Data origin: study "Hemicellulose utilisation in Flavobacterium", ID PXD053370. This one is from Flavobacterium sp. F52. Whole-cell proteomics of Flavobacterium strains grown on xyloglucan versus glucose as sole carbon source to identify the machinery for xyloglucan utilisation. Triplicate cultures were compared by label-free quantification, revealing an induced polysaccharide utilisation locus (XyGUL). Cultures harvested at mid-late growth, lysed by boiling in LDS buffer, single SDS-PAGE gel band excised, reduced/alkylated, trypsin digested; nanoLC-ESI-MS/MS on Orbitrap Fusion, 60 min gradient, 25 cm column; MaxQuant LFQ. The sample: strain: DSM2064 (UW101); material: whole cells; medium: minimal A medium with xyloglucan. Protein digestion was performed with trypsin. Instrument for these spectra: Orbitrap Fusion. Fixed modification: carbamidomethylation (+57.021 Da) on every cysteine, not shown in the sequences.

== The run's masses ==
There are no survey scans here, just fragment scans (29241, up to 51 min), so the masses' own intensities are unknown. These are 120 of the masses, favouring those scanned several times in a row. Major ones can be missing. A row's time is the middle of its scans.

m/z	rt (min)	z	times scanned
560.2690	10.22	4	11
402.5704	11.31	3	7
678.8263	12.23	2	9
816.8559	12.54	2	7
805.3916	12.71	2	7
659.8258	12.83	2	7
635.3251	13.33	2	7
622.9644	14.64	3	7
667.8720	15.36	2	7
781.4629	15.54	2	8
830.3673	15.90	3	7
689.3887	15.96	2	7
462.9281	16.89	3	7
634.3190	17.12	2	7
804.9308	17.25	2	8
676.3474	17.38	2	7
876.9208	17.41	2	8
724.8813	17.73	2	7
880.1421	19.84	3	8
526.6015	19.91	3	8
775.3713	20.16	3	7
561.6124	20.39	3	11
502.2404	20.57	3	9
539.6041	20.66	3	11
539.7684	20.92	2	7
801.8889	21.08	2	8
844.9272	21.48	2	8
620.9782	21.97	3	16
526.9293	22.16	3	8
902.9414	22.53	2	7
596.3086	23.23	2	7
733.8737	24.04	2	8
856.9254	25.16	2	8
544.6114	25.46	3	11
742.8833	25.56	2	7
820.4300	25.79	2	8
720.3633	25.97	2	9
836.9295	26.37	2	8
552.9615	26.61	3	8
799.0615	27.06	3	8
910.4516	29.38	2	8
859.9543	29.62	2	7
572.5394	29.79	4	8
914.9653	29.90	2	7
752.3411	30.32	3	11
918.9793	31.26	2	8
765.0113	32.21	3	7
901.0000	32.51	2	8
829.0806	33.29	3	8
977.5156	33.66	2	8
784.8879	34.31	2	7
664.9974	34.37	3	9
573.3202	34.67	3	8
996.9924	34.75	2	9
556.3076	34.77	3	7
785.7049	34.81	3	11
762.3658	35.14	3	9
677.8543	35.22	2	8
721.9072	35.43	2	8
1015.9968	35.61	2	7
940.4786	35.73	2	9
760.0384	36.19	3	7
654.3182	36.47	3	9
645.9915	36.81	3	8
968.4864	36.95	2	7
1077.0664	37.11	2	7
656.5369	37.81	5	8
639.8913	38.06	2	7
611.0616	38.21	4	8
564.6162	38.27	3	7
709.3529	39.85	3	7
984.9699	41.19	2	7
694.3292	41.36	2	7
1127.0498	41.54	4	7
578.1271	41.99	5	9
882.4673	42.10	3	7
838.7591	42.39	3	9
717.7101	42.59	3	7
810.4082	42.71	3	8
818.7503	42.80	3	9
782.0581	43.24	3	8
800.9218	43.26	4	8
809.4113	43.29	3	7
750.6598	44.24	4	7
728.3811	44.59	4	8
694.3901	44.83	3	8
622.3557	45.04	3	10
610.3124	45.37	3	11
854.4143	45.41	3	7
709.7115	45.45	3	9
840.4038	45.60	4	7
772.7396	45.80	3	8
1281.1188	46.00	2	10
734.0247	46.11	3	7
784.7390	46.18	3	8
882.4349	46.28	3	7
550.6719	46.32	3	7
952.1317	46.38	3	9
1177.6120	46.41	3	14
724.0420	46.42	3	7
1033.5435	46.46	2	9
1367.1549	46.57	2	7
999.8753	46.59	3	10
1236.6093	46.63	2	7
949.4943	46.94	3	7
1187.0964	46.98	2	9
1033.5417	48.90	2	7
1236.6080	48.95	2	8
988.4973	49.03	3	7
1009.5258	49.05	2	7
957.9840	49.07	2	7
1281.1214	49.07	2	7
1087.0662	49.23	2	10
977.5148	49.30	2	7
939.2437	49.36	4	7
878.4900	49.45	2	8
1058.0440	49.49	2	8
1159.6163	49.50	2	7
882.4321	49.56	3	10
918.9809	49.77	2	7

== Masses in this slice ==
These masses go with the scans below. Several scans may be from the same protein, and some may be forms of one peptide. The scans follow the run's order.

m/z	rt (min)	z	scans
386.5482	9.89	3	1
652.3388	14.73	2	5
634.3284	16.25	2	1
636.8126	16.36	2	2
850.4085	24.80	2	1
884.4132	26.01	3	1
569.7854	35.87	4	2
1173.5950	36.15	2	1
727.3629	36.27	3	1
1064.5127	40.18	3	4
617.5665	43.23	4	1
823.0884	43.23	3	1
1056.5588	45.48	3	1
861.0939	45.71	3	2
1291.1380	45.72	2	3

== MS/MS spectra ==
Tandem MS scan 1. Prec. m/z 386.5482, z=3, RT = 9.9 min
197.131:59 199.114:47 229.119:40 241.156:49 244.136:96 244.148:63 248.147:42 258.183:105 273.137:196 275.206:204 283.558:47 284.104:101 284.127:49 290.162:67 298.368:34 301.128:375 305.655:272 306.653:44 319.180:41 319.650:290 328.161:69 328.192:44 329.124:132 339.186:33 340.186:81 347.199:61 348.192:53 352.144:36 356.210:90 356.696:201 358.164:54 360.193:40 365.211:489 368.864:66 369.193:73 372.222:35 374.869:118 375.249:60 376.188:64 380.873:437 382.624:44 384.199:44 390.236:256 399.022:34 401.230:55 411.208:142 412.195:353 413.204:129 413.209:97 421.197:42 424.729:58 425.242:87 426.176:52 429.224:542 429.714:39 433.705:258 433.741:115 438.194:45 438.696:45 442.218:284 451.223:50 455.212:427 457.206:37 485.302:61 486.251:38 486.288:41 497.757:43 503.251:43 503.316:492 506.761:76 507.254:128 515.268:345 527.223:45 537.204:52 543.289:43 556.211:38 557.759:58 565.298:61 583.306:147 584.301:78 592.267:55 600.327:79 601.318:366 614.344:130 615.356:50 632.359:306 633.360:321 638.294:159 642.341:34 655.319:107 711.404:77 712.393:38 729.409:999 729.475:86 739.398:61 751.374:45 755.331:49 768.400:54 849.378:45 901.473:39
Peak identities: y2 at 275.206 | y3 at 390.236 | y4 at 503.316 | y5 at 632.359 | y6 at 729.409 | y6(2+) at 365.211 | y7(2+) at 433.741 | y8(2+) at 515.268 | b3 at 429.224 | b5 at 655.319 | b5(2+) at 328.161 | b6 at 768.400 | b7(2+) at 442.218 | y2-NH3 at 258.183 | y3-H2O at 372.222 | y4-H2O at 485.302 | y4-NH3 at 486.288 | y5-H2O at 614.344 | y6-H2O at 711.404 | y6-NH3 at 712.393 | y6-H2O(2+) at 356.210 | y6-NH3(2+) at 356.696 | y7-H2O(2+) at 424.729 | y8-NH3(2+) at 506.761 | b3-H2O at 411.208 | b3-NH3 at 412.195 | b5-NH3 at 638.294 | b5-NH3(2+) at 319.650 | b6-NH3 at 751.374 | b6-NH3(2+) at 376.188 | b7-NH3(2+) at 433.705 | b8-NH3(2+) at 497.757 | a3 at 401.230 | prec-NH3(3+) at 380.873 | internal LD at 229.119 | internal YH at 301.128 | internal PEL at 340.186 | internal PELD at 455.212 | internal ELDK at 486.251 | internal YHPE at 527.223 | internal PELDK at 583.306
Matches: {"KYHPELDKK": "99%"}

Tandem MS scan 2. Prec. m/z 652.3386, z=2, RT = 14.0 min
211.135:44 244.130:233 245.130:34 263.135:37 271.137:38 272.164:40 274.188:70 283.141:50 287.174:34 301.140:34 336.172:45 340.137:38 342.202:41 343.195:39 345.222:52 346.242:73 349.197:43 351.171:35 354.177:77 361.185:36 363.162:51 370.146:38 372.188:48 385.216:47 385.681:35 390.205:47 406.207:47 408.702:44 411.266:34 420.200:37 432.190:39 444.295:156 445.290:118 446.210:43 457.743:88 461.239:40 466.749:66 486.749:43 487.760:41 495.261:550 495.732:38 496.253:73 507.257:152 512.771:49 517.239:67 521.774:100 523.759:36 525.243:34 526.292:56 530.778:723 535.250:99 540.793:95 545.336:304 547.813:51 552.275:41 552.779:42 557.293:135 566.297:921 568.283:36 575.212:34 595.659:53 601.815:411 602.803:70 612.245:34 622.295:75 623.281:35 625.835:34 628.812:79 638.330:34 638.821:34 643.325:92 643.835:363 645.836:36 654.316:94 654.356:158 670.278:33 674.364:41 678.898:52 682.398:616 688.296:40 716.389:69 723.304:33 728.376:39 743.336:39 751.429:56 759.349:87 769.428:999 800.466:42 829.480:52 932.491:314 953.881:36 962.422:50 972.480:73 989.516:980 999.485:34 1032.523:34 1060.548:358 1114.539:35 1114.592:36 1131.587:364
Peak identities: y2 at 274.188 | y3 at 345.222 | y4 at 444.295 | y5 at 545.336 | y6 at 682.398 | y7 at 769.428 | y7(2+) at 385.216 | y8 at 932.491 | y8(2+) at 466.749 | y9 at 989.516 | y9(2+) at 495.261 | y10 at 1060.548 | y10(2+) at 530.778 | y11 at 1131.587 | y11(2+) at 566.297 | y12(2+) at 601.815 | b3 at 244.130 | b5 at 372.188 | b6 at 535.250 | y8-H2O(2+) at 457.743 | y9-NH3 at 972.480 | y9-NH3(2+) at 486.749 | y10-H2O(2+) at 521.774 | y11-H2O(2+) at 557.293 | b5-H2O at 354.177 | b6-H2O at 517.239 | a6 at 507.257 | internal AAAG at 271.137 | internal AAGY at 363.162
Matches: {"TAAAGYSHTVAVR": "99%"}

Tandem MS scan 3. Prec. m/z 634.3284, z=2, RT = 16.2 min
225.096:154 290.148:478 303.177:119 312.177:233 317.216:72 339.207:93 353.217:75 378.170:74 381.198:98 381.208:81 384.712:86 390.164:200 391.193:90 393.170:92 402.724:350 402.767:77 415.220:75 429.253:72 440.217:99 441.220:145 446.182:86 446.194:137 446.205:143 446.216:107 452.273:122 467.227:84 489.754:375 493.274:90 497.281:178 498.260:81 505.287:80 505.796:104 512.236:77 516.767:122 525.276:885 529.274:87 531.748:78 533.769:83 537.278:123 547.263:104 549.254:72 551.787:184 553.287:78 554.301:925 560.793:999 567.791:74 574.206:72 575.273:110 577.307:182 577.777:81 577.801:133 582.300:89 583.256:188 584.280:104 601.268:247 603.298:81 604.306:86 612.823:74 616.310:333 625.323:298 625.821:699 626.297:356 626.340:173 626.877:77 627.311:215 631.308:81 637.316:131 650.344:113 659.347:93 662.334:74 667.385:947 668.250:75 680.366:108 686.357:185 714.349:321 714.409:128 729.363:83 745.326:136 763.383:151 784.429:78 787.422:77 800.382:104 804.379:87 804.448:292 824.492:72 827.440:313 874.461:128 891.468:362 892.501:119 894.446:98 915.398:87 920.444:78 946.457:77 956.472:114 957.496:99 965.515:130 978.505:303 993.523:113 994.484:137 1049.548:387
Peak identities: y2 at 312.177 | y3 at 441.220 | y4 at 554.301 | y5 at 667.385 | y6 at 804.448 | y6(2+) at 402.724 | y7 at 891.468 | y8 at 978.505 | y8(2+) at 489.754 | y9 at 1049.548 | y9(2+) at 525.276 | y10(2+) at 560.793 | b3 at 290.148 | b6 at 601.268 | b7 at 714.349 | b8 at 827.440 | b9 at 956.472 | b10(2+) at 547.263 | y4-NH3 at 537.278 | y6-NH3 at 787.422 | y7-NH3 at 874.461 | y9-NH3(2+) at 516.767 | y10-H2O(2+) at 551.787 | b5-H2O at 446.205 | b6-H2O at 583.256 | a7 at 686.357 | prec-H2O(2+) at 625.323 | prec-NH3(2+) at 625.821 | internal SH at 225.096 | internal HLLE at 493.274
Matches: {"FAASSHLLEHR": "99%"}

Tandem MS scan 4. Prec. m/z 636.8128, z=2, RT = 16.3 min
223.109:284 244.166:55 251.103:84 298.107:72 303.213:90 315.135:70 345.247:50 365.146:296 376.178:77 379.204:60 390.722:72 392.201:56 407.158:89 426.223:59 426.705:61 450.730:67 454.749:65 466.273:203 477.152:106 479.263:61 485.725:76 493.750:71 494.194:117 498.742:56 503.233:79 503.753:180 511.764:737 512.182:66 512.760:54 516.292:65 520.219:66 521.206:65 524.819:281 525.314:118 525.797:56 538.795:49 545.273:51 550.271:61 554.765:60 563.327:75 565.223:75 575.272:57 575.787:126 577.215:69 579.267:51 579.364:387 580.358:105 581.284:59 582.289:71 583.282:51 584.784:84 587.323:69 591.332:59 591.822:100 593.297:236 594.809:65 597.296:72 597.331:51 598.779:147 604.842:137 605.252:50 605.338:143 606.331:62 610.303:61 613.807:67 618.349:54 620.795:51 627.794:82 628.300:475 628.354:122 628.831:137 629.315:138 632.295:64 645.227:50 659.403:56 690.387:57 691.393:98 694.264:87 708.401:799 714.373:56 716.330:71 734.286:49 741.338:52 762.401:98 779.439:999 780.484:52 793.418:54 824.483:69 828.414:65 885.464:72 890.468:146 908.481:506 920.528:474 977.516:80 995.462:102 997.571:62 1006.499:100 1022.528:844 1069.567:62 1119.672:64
Peak identities: y2 at 303.213 | y3 at 466.273 | y4 at 579.364 | y5 at 708.401 | y6 at 779.439 | y7 at 908.481 | y7(2+) at 454.749 | y8 at 1022.528 | y8(2+) at 511.764 | y9(2+) at 593.297 | b2 at 251.103 | b3 at 365.146 | b4 at 494.194 | b5 at 565.223 | b6 at 694.264 | y5-H2O at 690.387 | y6-NH3 at 762.401 | y7-H2O at 890.468 | y9-NH3(2+) at 584.784 | b4-NH3 at 477.152 | a2 at 223.109 | prec-NH3(2+) at 628.300 | internal YNE at 407.158
Matches: {"SYNEAELYKR": "99%"}

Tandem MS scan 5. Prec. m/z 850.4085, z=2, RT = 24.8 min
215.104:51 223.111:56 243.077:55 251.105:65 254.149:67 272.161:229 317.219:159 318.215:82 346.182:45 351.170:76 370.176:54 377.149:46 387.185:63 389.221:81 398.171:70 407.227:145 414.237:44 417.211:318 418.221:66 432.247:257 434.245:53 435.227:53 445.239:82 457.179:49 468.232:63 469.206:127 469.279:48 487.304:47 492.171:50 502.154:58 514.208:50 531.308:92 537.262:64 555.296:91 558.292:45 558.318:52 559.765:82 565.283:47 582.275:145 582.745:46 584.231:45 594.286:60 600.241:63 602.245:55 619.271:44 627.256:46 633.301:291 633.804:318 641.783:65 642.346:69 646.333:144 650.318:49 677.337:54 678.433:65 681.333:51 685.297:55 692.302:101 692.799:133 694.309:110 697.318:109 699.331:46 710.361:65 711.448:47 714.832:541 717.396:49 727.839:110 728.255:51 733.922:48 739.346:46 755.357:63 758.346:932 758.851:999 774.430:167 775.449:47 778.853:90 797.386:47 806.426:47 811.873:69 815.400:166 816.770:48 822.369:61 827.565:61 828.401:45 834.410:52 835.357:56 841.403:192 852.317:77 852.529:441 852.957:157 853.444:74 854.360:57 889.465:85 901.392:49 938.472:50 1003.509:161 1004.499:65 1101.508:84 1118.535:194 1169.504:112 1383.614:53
Peak identities: y3 at 317.219 | y4 at 432.247 | y5 at 531.308 | y6 at 646.333 | y7 at 774.430 | y8 at 889.465 | y8(2+) at 445.239 | y9 at 1003.509 | y10 at 1118.535 | y10(2+) at 559.765 | y11(2+) at 633.301 | y12(2+) at 714.832 | y13(2+) at 758.346 | b3 at 272.161 | b4 at 435.227 | b6 at 697.318 | b10 at 1169.504 | b12 at 1383.614 | b12(2+) at 692.302 | y4-H2O at 414.237 | y10-NH3 at 1101.508 | b3-H2O at 254.149 | b4-H2O at 417.211 | a4 at 407.227 | prec-H2O(2+) at 841.403 | internal DV at 215.104 | internal SYF at 398.171 | internal FDND at 492.171 | y11(2+) isotope at 633.804 | b12(2+) isotope at 692.799 | y13(2+) isotope at 758.851
Matches: {"AISYFDNDKDVDVAK": "99%"}

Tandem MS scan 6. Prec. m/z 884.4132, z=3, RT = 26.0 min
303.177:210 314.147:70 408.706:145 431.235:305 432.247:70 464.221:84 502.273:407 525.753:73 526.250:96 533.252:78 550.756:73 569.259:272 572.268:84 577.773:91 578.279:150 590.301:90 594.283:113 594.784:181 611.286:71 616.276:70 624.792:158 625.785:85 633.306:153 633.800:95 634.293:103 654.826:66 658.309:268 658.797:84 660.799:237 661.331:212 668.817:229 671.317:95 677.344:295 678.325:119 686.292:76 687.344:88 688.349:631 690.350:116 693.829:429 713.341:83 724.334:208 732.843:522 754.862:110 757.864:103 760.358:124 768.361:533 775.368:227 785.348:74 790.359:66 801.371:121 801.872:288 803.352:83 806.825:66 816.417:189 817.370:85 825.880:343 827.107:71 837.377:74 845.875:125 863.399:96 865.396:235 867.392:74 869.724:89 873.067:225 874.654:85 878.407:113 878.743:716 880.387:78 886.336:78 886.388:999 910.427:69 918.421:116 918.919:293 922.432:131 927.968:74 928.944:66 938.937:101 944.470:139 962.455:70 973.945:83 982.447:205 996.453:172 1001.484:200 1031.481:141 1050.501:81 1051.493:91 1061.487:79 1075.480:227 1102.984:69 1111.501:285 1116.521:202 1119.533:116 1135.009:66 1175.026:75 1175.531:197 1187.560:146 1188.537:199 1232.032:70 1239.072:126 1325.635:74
Peak identities: none
Matches: none found

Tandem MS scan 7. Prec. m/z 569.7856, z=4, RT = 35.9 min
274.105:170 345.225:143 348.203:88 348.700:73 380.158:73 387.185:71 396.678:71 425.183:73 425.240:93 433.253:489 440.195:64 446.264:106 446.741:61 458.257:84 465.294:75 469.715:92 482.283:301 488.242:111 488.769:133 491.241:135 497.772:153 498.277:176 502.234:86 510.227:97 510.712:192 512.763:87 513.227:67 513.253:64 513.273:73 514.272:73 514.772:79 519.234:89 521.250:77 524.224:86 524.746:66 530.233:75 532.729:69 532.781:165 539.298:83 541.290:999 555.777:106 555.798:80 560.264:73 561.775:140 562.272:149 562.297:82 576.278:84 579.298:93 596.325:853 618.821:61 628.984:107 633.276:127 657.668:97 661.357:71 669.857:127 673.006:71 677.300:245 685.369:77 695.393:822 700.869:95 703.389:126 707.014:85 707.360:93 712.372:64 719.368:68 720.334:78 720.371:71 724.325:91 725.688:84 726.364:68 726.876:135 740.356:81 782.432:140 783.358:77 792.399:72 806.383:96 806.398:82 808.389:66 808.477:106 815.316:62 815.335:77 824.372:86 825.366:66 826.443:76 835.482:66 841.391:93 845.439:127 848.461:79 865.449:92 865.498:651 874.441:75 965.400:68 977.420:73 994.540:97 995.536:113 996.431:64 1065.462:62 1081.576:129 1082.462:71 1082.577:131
Peak identities: y3 at 345.225 | y4 at 482.283 | y5 at 596.325 | y6 at 695.393 | y6(2+) at 348.203 | y7 at 808.477 | y8 at 865.498 | y8(2+) at 433.253 | y9 at 994.540 | y9(2+) at 497.772 | y10 at 1081.576 | y10(2+) at 541.290 | y13(2+) at 669.857 | y14(2+) at 726.876 | y18(3+) at 657.668 | y20(3+) at 725.688 | b5 at 530.233 | b6 at 677.300 | b7 at 824.372 | b8(2+) at 469.715 | b10 at 1082.462 | y5-NH3 at 579.298 | y8-NH3 at 848.461 | y9-H2O(2+) at 488.769 | y10-NH3(2+) at 532.781 | b9-H2O at 977.420 | b10-H2O(2+) at 532.729 | b12-NH3(2+) at 633.276 | internal SEG at 274.105 | internal ISEG at 387.185 | internal FSHF at 519.234 | y9(2+) isotope at 498.277 | y9 isotope at 995.536 | y10 isotope at 1082.577
Matches: {"TGFSHFFNGSISEGLVNHAVR": "99%"}

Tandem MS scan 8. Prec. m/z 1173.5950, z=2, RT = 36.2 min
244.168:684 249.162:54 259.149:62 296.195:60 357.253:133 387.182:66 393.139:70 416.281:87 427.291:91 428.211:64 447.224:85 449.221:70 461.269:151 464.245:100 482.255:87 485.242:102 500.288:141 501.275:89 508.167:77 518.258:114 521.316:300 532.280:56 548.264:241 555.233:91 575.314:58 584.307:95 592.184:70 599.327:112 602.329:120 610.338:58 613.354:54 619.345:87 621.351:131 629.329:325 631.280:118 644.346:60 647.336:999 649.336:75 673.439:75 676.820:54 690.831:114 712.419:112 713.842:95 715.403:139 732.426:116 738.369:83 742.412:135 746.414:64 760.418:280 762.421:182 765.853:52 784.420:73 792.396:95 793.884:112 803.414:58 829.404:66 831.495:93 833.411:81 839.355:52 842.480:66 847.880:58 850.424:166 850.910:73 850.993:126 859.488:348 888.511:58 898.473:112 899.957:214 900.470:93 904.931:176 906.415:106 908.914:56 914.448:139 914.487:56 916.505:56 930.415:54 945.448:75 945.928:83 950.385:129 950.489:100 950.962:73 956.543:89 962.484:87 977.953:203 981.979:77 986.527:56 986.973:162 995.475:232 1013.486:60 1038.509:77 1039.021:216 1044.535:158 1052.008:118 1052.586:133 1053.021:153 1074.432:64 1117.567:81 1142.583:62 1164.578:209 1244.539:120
Peak identities: y2 at 244.168 | y3 at 357.253 | y5 at 621.351 | y6 at 784.420 | y7 at 898.473 | y8 at 1013.486 | y14(2+) at 793.884 | y15(2+) at 850.424 | y16(2+) at 899.957 | y17(2+) at 950.489 | b4 at 447.224 | b5 at 548.264 | b6 at 647.336 | b7 at 760.418 | b8 at 859.488 | b9 at 916.505 | b18(2+) at 995.475 | b19(2+) at 1052.008 | b6-H2O at 629.329 | b7-H2O at 742.412 | b17-H2O(2+) at 904.931 | b18-NH3(2+) at 986.973 | a6 at 619.345 | a7 at 732.426 | a8 at 831.495 | a9 at 888.511 | prec-H2O(2+) at 1164.578 | internal GETV at 387.182 | internal DNY at 393.139 | internal DDNY at 508.167
Matches: {"LFGETVIVGSSKDDNYTYIPK": "99%"}

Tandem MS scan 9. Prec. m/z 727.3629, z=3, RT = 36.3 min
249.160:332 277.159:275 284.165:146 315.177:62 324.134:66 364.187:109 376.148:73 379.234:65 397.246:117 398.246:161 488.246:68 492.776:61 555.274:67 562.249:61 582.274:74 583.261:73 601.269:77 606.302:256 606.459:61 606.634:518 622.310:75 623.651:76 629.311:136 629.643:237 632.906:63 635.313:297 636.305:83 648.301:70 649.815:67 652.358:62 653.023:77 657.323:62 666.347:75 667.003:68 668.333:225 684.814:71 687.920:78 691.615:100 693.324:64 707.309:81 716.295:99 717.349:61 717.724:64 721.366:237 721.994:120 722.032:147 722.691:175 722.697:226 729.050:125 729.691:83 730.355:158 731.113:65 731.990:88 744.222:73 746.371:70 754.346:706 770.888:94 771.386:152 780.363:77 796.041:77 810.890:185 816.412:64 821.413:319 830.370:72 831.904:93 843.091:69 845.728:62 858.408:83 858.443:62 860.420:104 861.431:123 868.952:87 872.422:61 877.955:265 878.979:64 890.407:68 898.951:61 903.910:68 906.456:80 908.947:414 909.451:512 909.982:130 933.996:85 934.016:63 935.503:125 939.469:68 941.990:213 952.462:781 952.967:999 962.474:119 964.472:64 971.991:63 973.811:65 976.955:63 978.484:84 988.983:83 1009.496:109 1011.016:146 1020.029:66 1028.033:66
Peak identities: y10(2+) at 648.301 | y12(2+) at 754.346 | y13(2+) at 810.890 | y14(2+) at 860.420 | y15(2+) at 908.947 | y15(3+) at 606.302 | y16(2+) at 952.462 | y16(3+) at 635.313 | b2 at 277.159 | b3 at 364.187 | a2 at 249.160 | prec-H2O(3+) at 721.366 | y15(3+) isotope at 606.634 | y15(2+) isotope at 909.451 | y16(2+) isotope at 952.967
Matches: {"YISPVIPDEIDDDREYIK": "90%"}

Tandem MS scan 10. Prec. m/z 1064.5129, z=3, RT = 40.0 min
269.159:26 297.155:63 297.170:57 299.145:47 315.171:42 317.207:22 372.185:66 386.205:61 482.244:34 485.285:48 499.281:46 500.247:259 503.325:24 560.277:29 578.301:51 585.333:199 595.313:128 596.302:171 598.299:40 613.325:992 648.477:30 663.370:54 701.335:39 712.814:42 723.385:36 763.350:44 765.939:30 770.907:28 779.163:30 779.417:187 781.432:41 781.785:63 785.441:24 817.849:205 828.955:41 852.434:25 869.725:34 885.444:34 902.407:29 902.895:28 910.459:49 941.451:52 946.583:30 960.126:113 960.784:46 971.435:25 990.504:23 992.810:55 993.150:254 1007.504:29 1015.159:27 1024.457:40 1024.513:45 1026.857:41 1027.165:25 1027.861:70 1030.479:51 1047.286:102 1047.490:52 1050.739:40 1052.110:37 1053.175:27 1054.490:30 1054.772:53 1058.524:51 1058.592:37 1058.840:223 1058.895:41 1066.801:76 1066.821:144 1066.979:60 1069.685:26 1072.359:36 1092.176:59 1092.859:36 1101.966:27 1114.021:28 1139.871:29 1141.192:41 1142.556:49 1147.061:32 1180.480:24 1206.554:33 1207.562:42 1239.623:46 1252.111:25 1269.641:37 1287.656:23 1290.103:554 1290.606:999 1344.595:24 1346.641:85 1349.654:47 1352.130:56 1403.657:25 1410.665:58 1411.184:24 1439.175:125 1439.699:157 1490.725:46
Peak identities: y5 at 701.335 | y7 at 902.407 | y9 at 1180.480 | y13(2+) at 817.849 | y15(2+) at 902.895 | y16(2+) at 971.435 | y23(2+) at 1290.103 | y24(2+) at 1346.641 | y25(2+) at 1410.665 | y26(2+) at 1439.175 | y27(3+) at 992.810 | b3 at 315.171 | b4 at 372.185 | b5 at 500.247 | b6 at 613.325 | b8 at 781.432 | b9 at 910.459 | b11 at 1024.513 | b16(2+) at 779.417 | b3-H2O at 297.155 | b5-H2O at 482.244 | b6-H2O at 595.313 | b6-NH3 at 596.302 | b16-NH3(2+) at 770.907 | a6 at 585.333 | prec-H2O(3+) at 1058.524 | prec-NH3(3+) at 1058.840 | y23(2+) isotope at 1290.606
Matches: {"NTVGQIPAEGGIIHGLPN[+0.9840]ELYDNSSEFYR": "85%"}

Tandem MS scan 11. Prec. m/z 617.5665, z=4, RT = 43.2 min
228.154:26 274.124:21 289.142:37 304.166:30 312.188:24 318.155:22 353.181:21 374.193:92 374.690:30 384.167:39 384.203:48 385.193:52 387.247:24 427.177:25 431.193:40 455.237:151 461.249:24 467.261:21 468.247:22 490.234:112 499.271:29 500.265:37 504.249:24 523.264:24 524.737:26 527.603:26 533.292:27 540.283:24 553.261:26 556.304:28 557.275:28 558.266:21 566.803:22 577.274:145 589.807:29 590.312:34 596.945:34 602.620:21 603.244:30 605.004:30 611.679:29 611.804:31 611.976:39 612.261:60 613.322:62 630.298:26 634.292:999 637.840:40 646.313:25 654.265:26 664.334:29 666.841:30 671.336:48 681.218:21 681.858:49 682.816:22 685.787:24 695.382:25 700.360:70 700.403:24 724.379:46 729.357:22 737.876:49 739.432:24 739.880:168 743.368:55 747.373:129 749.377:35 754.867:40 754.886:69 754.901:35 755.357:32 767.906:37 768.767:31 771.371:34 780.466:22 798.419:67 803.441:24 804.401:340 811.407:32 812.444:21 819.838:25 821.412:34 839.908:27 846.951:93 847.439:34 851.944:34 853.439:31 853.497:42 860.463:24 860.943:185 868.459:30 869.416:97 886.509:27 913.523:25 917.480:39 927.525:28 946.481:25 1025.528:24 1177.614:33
Peak identities: y2 at 304.166 | y3 at 490.234 | y4 at 577.274 | y4(2+) at 289.142 | y5 at 634.292 | y6 at 747.373 | y6(2+) at 374.193 | y7 at 860.463 | y15(3+) at 590.312 | b3 at 384.203 | b4 at 455.237 | b7 at 812.444 | b10 at 1177.614 | b11(2+) at 637.840 | b13(2+) at 739.880 | b14(2+) at 804.401 | b15(2+) at 860.943 | b16(2+) at 917.480 | y6-H2O at 729.357 | b15-H2O(2+) at 851.944 | prec-NH3(4+) at 613.322 | internal PGFE at 431.193
Matches: {"VFHAPFLDIHPGFELLGSWER": "99%"}

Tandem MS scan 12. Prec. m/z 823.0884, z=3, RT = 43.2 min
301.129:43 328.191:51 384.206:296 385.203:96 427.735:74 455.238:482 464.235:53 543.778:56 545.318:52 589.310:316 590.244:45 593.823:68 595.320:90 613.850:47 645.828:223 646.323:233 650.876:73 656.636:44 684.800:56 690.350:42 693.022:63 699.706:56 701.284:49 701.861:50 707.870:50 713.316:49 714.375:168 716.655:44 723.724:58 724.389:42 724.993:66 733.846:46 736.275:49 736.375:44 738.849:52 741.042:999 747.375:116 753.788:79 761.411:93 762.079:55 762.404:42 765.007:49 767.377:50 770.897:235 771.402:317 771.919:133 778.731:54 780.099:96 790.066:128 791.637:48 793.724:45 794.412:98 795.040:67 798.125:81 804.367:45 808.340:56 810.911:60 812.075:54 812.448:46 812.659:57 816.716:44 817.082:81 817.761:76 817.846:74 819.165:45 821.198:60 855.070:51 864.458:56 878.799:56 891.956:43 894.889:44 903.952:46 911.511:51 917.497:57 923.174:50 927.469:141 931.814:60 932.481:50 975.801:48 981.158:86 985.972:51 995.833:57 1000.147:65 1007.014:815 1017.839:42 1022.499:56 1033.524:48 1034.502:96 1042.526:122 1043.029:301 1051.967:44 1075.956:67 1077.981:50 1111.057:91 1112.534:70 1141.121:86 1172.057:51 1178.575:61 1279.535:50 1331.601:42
The same neutral mass as scan 11, in a different charge state and at about the same time. Shared peaks include that scan's b3, b4, b7, b16(2+) and y6.
Peak identities: y6 at 747.375 | y11(2+) at 645.828 | y13(2+) at 770.897 | y17(2+) at 1007.014 | y18(2+) at 1042.526 | y19(2+) at 1111.057 | y19(3+) at 741.042 | y20(3+) at 790.066 | b3 at 384.206 | b4 at 455.238 | b7 at 812.448 | b8 at 927.469 | b8(2+) at 464.235 | b10(2+) at 589.310 | b16(2+) at 917.497 | y18-H2O(2+) at 1033.524 | prec-H2O(3+) at 817.082 | y11(2+) isotope at 646.323 | y13(2+) isotope at 771.402
Matches: {"VFHAPFLDIHPGFELLGSWER": "90%"}

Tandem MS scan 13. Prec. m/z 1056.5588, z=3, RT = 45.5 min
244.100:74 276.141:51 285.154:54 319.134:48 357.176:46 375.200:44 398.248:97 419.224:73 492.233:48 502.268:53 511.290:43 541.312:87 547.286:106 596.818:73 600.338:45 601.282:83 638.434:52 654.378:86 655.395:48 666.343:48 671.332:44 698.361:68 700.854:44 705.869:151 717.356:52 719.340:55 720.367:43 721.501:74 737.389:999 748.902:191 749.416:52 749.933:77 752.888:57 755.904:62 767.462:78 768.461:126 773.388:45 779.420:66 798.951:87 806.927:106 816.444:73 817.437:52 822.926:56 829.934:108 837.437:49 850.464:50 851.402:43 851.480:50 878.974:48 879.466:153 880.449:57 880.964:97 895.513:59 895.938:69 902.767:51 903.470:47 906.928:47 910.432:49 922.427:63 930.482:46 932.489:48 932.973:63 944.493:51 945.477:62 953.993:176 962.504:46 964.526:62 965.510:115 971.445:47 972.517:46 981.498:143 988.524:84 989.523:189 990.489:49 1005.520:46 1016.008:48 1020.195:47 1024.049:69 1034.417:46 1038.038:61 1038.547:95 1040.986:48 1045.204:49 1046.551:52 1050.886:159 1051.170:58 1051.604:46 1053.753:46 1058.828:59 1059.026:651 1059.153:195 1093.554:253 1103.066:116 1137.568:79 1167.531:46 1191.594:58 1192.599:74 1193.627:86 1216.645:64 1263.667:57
Peak identities: y4 at 511.290 | y6 at 737.389 | y7 at 850.464 | y8 at 964.526 | y9 at 1093.554 | y9(2+) at 547.286 | y10(2+) at 596.818 | y11 at 1263.667 | y12(2+) at 705.869 | y17(2+) at 1016.008 | b6 at 654.378 | b7 at 767.462 | b8 at 895.513 | b14(2+) at 829.934 | b15(2+) at 879.466 | b17(2+) at 988.524 | b18(2+) at 1038.038 | y6-NH3 at 720.367 | y20-NH3(2+) at 1192.599 | b16-NH3(2+) at 944.493 | prec-NH3(3+) at 1050.886 | internal ENL at 357.176 | b18(2+) isotope at 1038.547
Matches: {"LIAENLIQELDKDYVFAVENIPENHLK": "99%"}

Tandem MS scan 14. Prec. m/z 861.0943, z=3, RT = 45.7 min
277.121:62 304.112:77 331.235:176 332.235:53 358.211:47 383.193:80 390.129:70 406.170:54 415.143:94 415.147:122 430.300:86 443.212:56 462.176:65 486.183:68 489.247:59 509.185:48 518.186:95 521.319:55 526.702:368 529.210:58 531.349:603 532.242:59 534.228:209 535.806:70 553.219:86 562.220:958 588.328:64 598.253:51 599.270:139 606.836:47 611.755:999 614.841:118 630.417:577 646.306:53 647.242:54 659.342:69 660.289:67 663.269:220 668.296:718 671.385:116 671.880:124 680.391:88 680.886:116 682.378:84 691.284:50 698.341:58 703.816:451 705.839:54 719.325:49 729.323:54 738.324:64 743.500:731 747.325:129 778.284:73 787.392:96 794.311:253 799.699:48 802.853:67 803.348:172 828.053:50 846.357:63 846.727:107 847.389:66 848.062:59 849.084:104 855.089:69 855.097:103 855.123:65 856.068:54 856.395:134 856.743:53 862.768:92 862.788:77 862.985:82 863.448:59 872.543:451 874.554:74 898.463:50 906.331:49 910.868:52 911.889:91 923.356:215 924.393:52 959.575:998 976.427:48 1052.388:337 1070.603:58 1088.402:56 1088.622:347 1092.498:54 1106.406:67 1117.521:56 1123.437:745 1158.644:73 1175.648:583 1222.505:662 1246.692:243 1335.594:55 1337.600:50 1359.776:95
Peak identities: y3 at 331.235 | y4 at 430.300 | y5 at 531.349 | y6 at 630.417 | y7 at 743.500 | y8 at 872.543 | y9 at 959.575 | y10 at 1088.622 | y11 at 1175.648 | y11(2+) at 588.328 | y12 at 1246.692 | y13 at 1359.776 | y13(2+) at 680.391 | b4 at 406.170 | b5 at 534.228 | b6 at 663.269 | b7 at 794.311 | b8 at 923.356 | b9 at 1052.388 | b10 at 1123.437 | b11 at 1222.505 | b12 at 1335.594 | y10-H2O at 1070.603 | y10-H2O(2+) at 535.806 | y12-H2O(2+) at 614.841 | y13-H2O(2+) at 671.385 | y13-NH3(2+) at 671.880 | b8-NH3 at 906.331 | b10-NH3 at 1106.406 | prec-H2O(3+) at 855.089 | internal SES at 304.112 | y13(2+) isotope at 680.886
Matches: {"FGSNQEMEEAVLASESELVTVALK": "99%"}

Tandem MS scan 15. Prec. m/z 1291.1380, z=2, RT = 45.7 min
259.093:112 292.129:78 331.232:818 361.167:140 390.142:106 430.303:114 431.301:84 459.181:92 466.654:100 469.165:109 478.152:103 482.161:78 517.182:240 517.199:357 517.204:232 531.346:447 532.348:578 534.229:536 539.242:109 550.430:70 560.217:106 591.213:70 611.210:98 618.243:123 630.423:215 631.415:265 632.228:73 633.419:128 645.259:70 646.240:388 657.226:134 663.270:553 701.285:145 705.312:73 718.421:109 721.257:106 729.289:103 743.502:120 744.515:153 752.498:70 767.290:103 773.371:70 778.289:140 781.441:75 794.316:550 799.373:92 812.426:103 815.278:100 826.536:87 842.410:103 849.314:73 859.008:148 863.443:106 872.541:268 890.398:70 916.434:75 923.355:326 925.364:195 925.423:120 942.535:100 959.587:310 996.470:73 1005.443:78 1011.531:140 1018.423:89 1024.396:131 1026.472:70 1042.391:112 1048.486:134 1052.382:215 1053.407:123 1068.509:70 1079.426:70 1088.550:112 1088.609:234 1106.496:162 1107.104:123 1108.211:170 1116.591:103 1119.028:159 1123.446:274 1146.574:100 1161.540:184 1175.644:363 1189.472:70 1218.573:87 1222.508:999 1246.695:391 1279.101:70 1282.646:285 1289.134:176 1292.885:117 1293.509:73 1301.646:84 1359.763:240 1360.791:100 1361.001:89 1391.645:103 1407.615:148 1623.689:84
Same neutral mass as scan 14, at another charge and at about the same time. Shared peaks include that scan's y6, y7, y8, y9, y10, y11, y12 and y13.
Peak identities: y3 at 331.232 | y4 at 430.303 | y5 at 531.346 | y6 at 630.423 | y7 at 743.502 | y8 at 872.541 | y9 at 959.587 | y10 at 1088.609 | y11 at 1175.644 | y12 at 1246.695 | y13 at 1359.763 | y20(2+) at 1088.550 | b3 at 292.129 | b5 at 534.229 | b6 at 663.270 | b7 at 794.316 | b8 at 923.355 | b9 at 1052.382 | b10 at 1123.446 | b11 at 1222.508 | y9-NH3 at 942.535 | b5-NH3 at 517.204 | b6-H2O at 645.259 | b6-NH3 at 646.240 | a9 at 1024.396 | prec-NH3(2+) at 1282.646 | internal EE at 259.093 | internal SNQE at 459.181
Matches: {"FGSNQEMEEAVLASESELVTVALK": "99%"}

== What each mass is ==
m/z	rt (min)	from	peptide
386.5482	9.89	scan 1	KYHPELDKK
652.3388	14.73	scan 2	TAAAGYSHTVAVR
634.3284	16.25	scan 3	FAASSHLLEHR
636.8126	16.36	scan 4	SYNEAELYKR
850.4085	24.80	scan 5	AISYFDNDKDVDVAK
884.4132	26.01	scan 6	unlabelled
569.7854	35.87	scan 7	TGFSHFFNGSISEGLVNHAVR
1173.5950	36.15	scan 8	LFGETVIVGSSKDDNYTYIPK
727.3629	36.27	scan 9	YISPVIPDEIDDDREYIK
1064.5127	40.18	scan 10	NTVGQIPAEGGIIHGLPN[+0.9840]ELYDNSSEFYR
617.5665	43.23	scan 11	VFHAPFLDIHPGFELLGSWER
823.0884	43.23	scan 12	VFHAPFLDIHPGFELLGSWER
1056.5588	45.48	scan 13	LIAENLIQELDKDYVFAVENIPENHLK
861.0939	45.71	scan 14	FGSNQEMEEAVLASESELVTVALK
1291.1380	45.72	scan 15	FGSNQEMEEAVLASESELVTVALK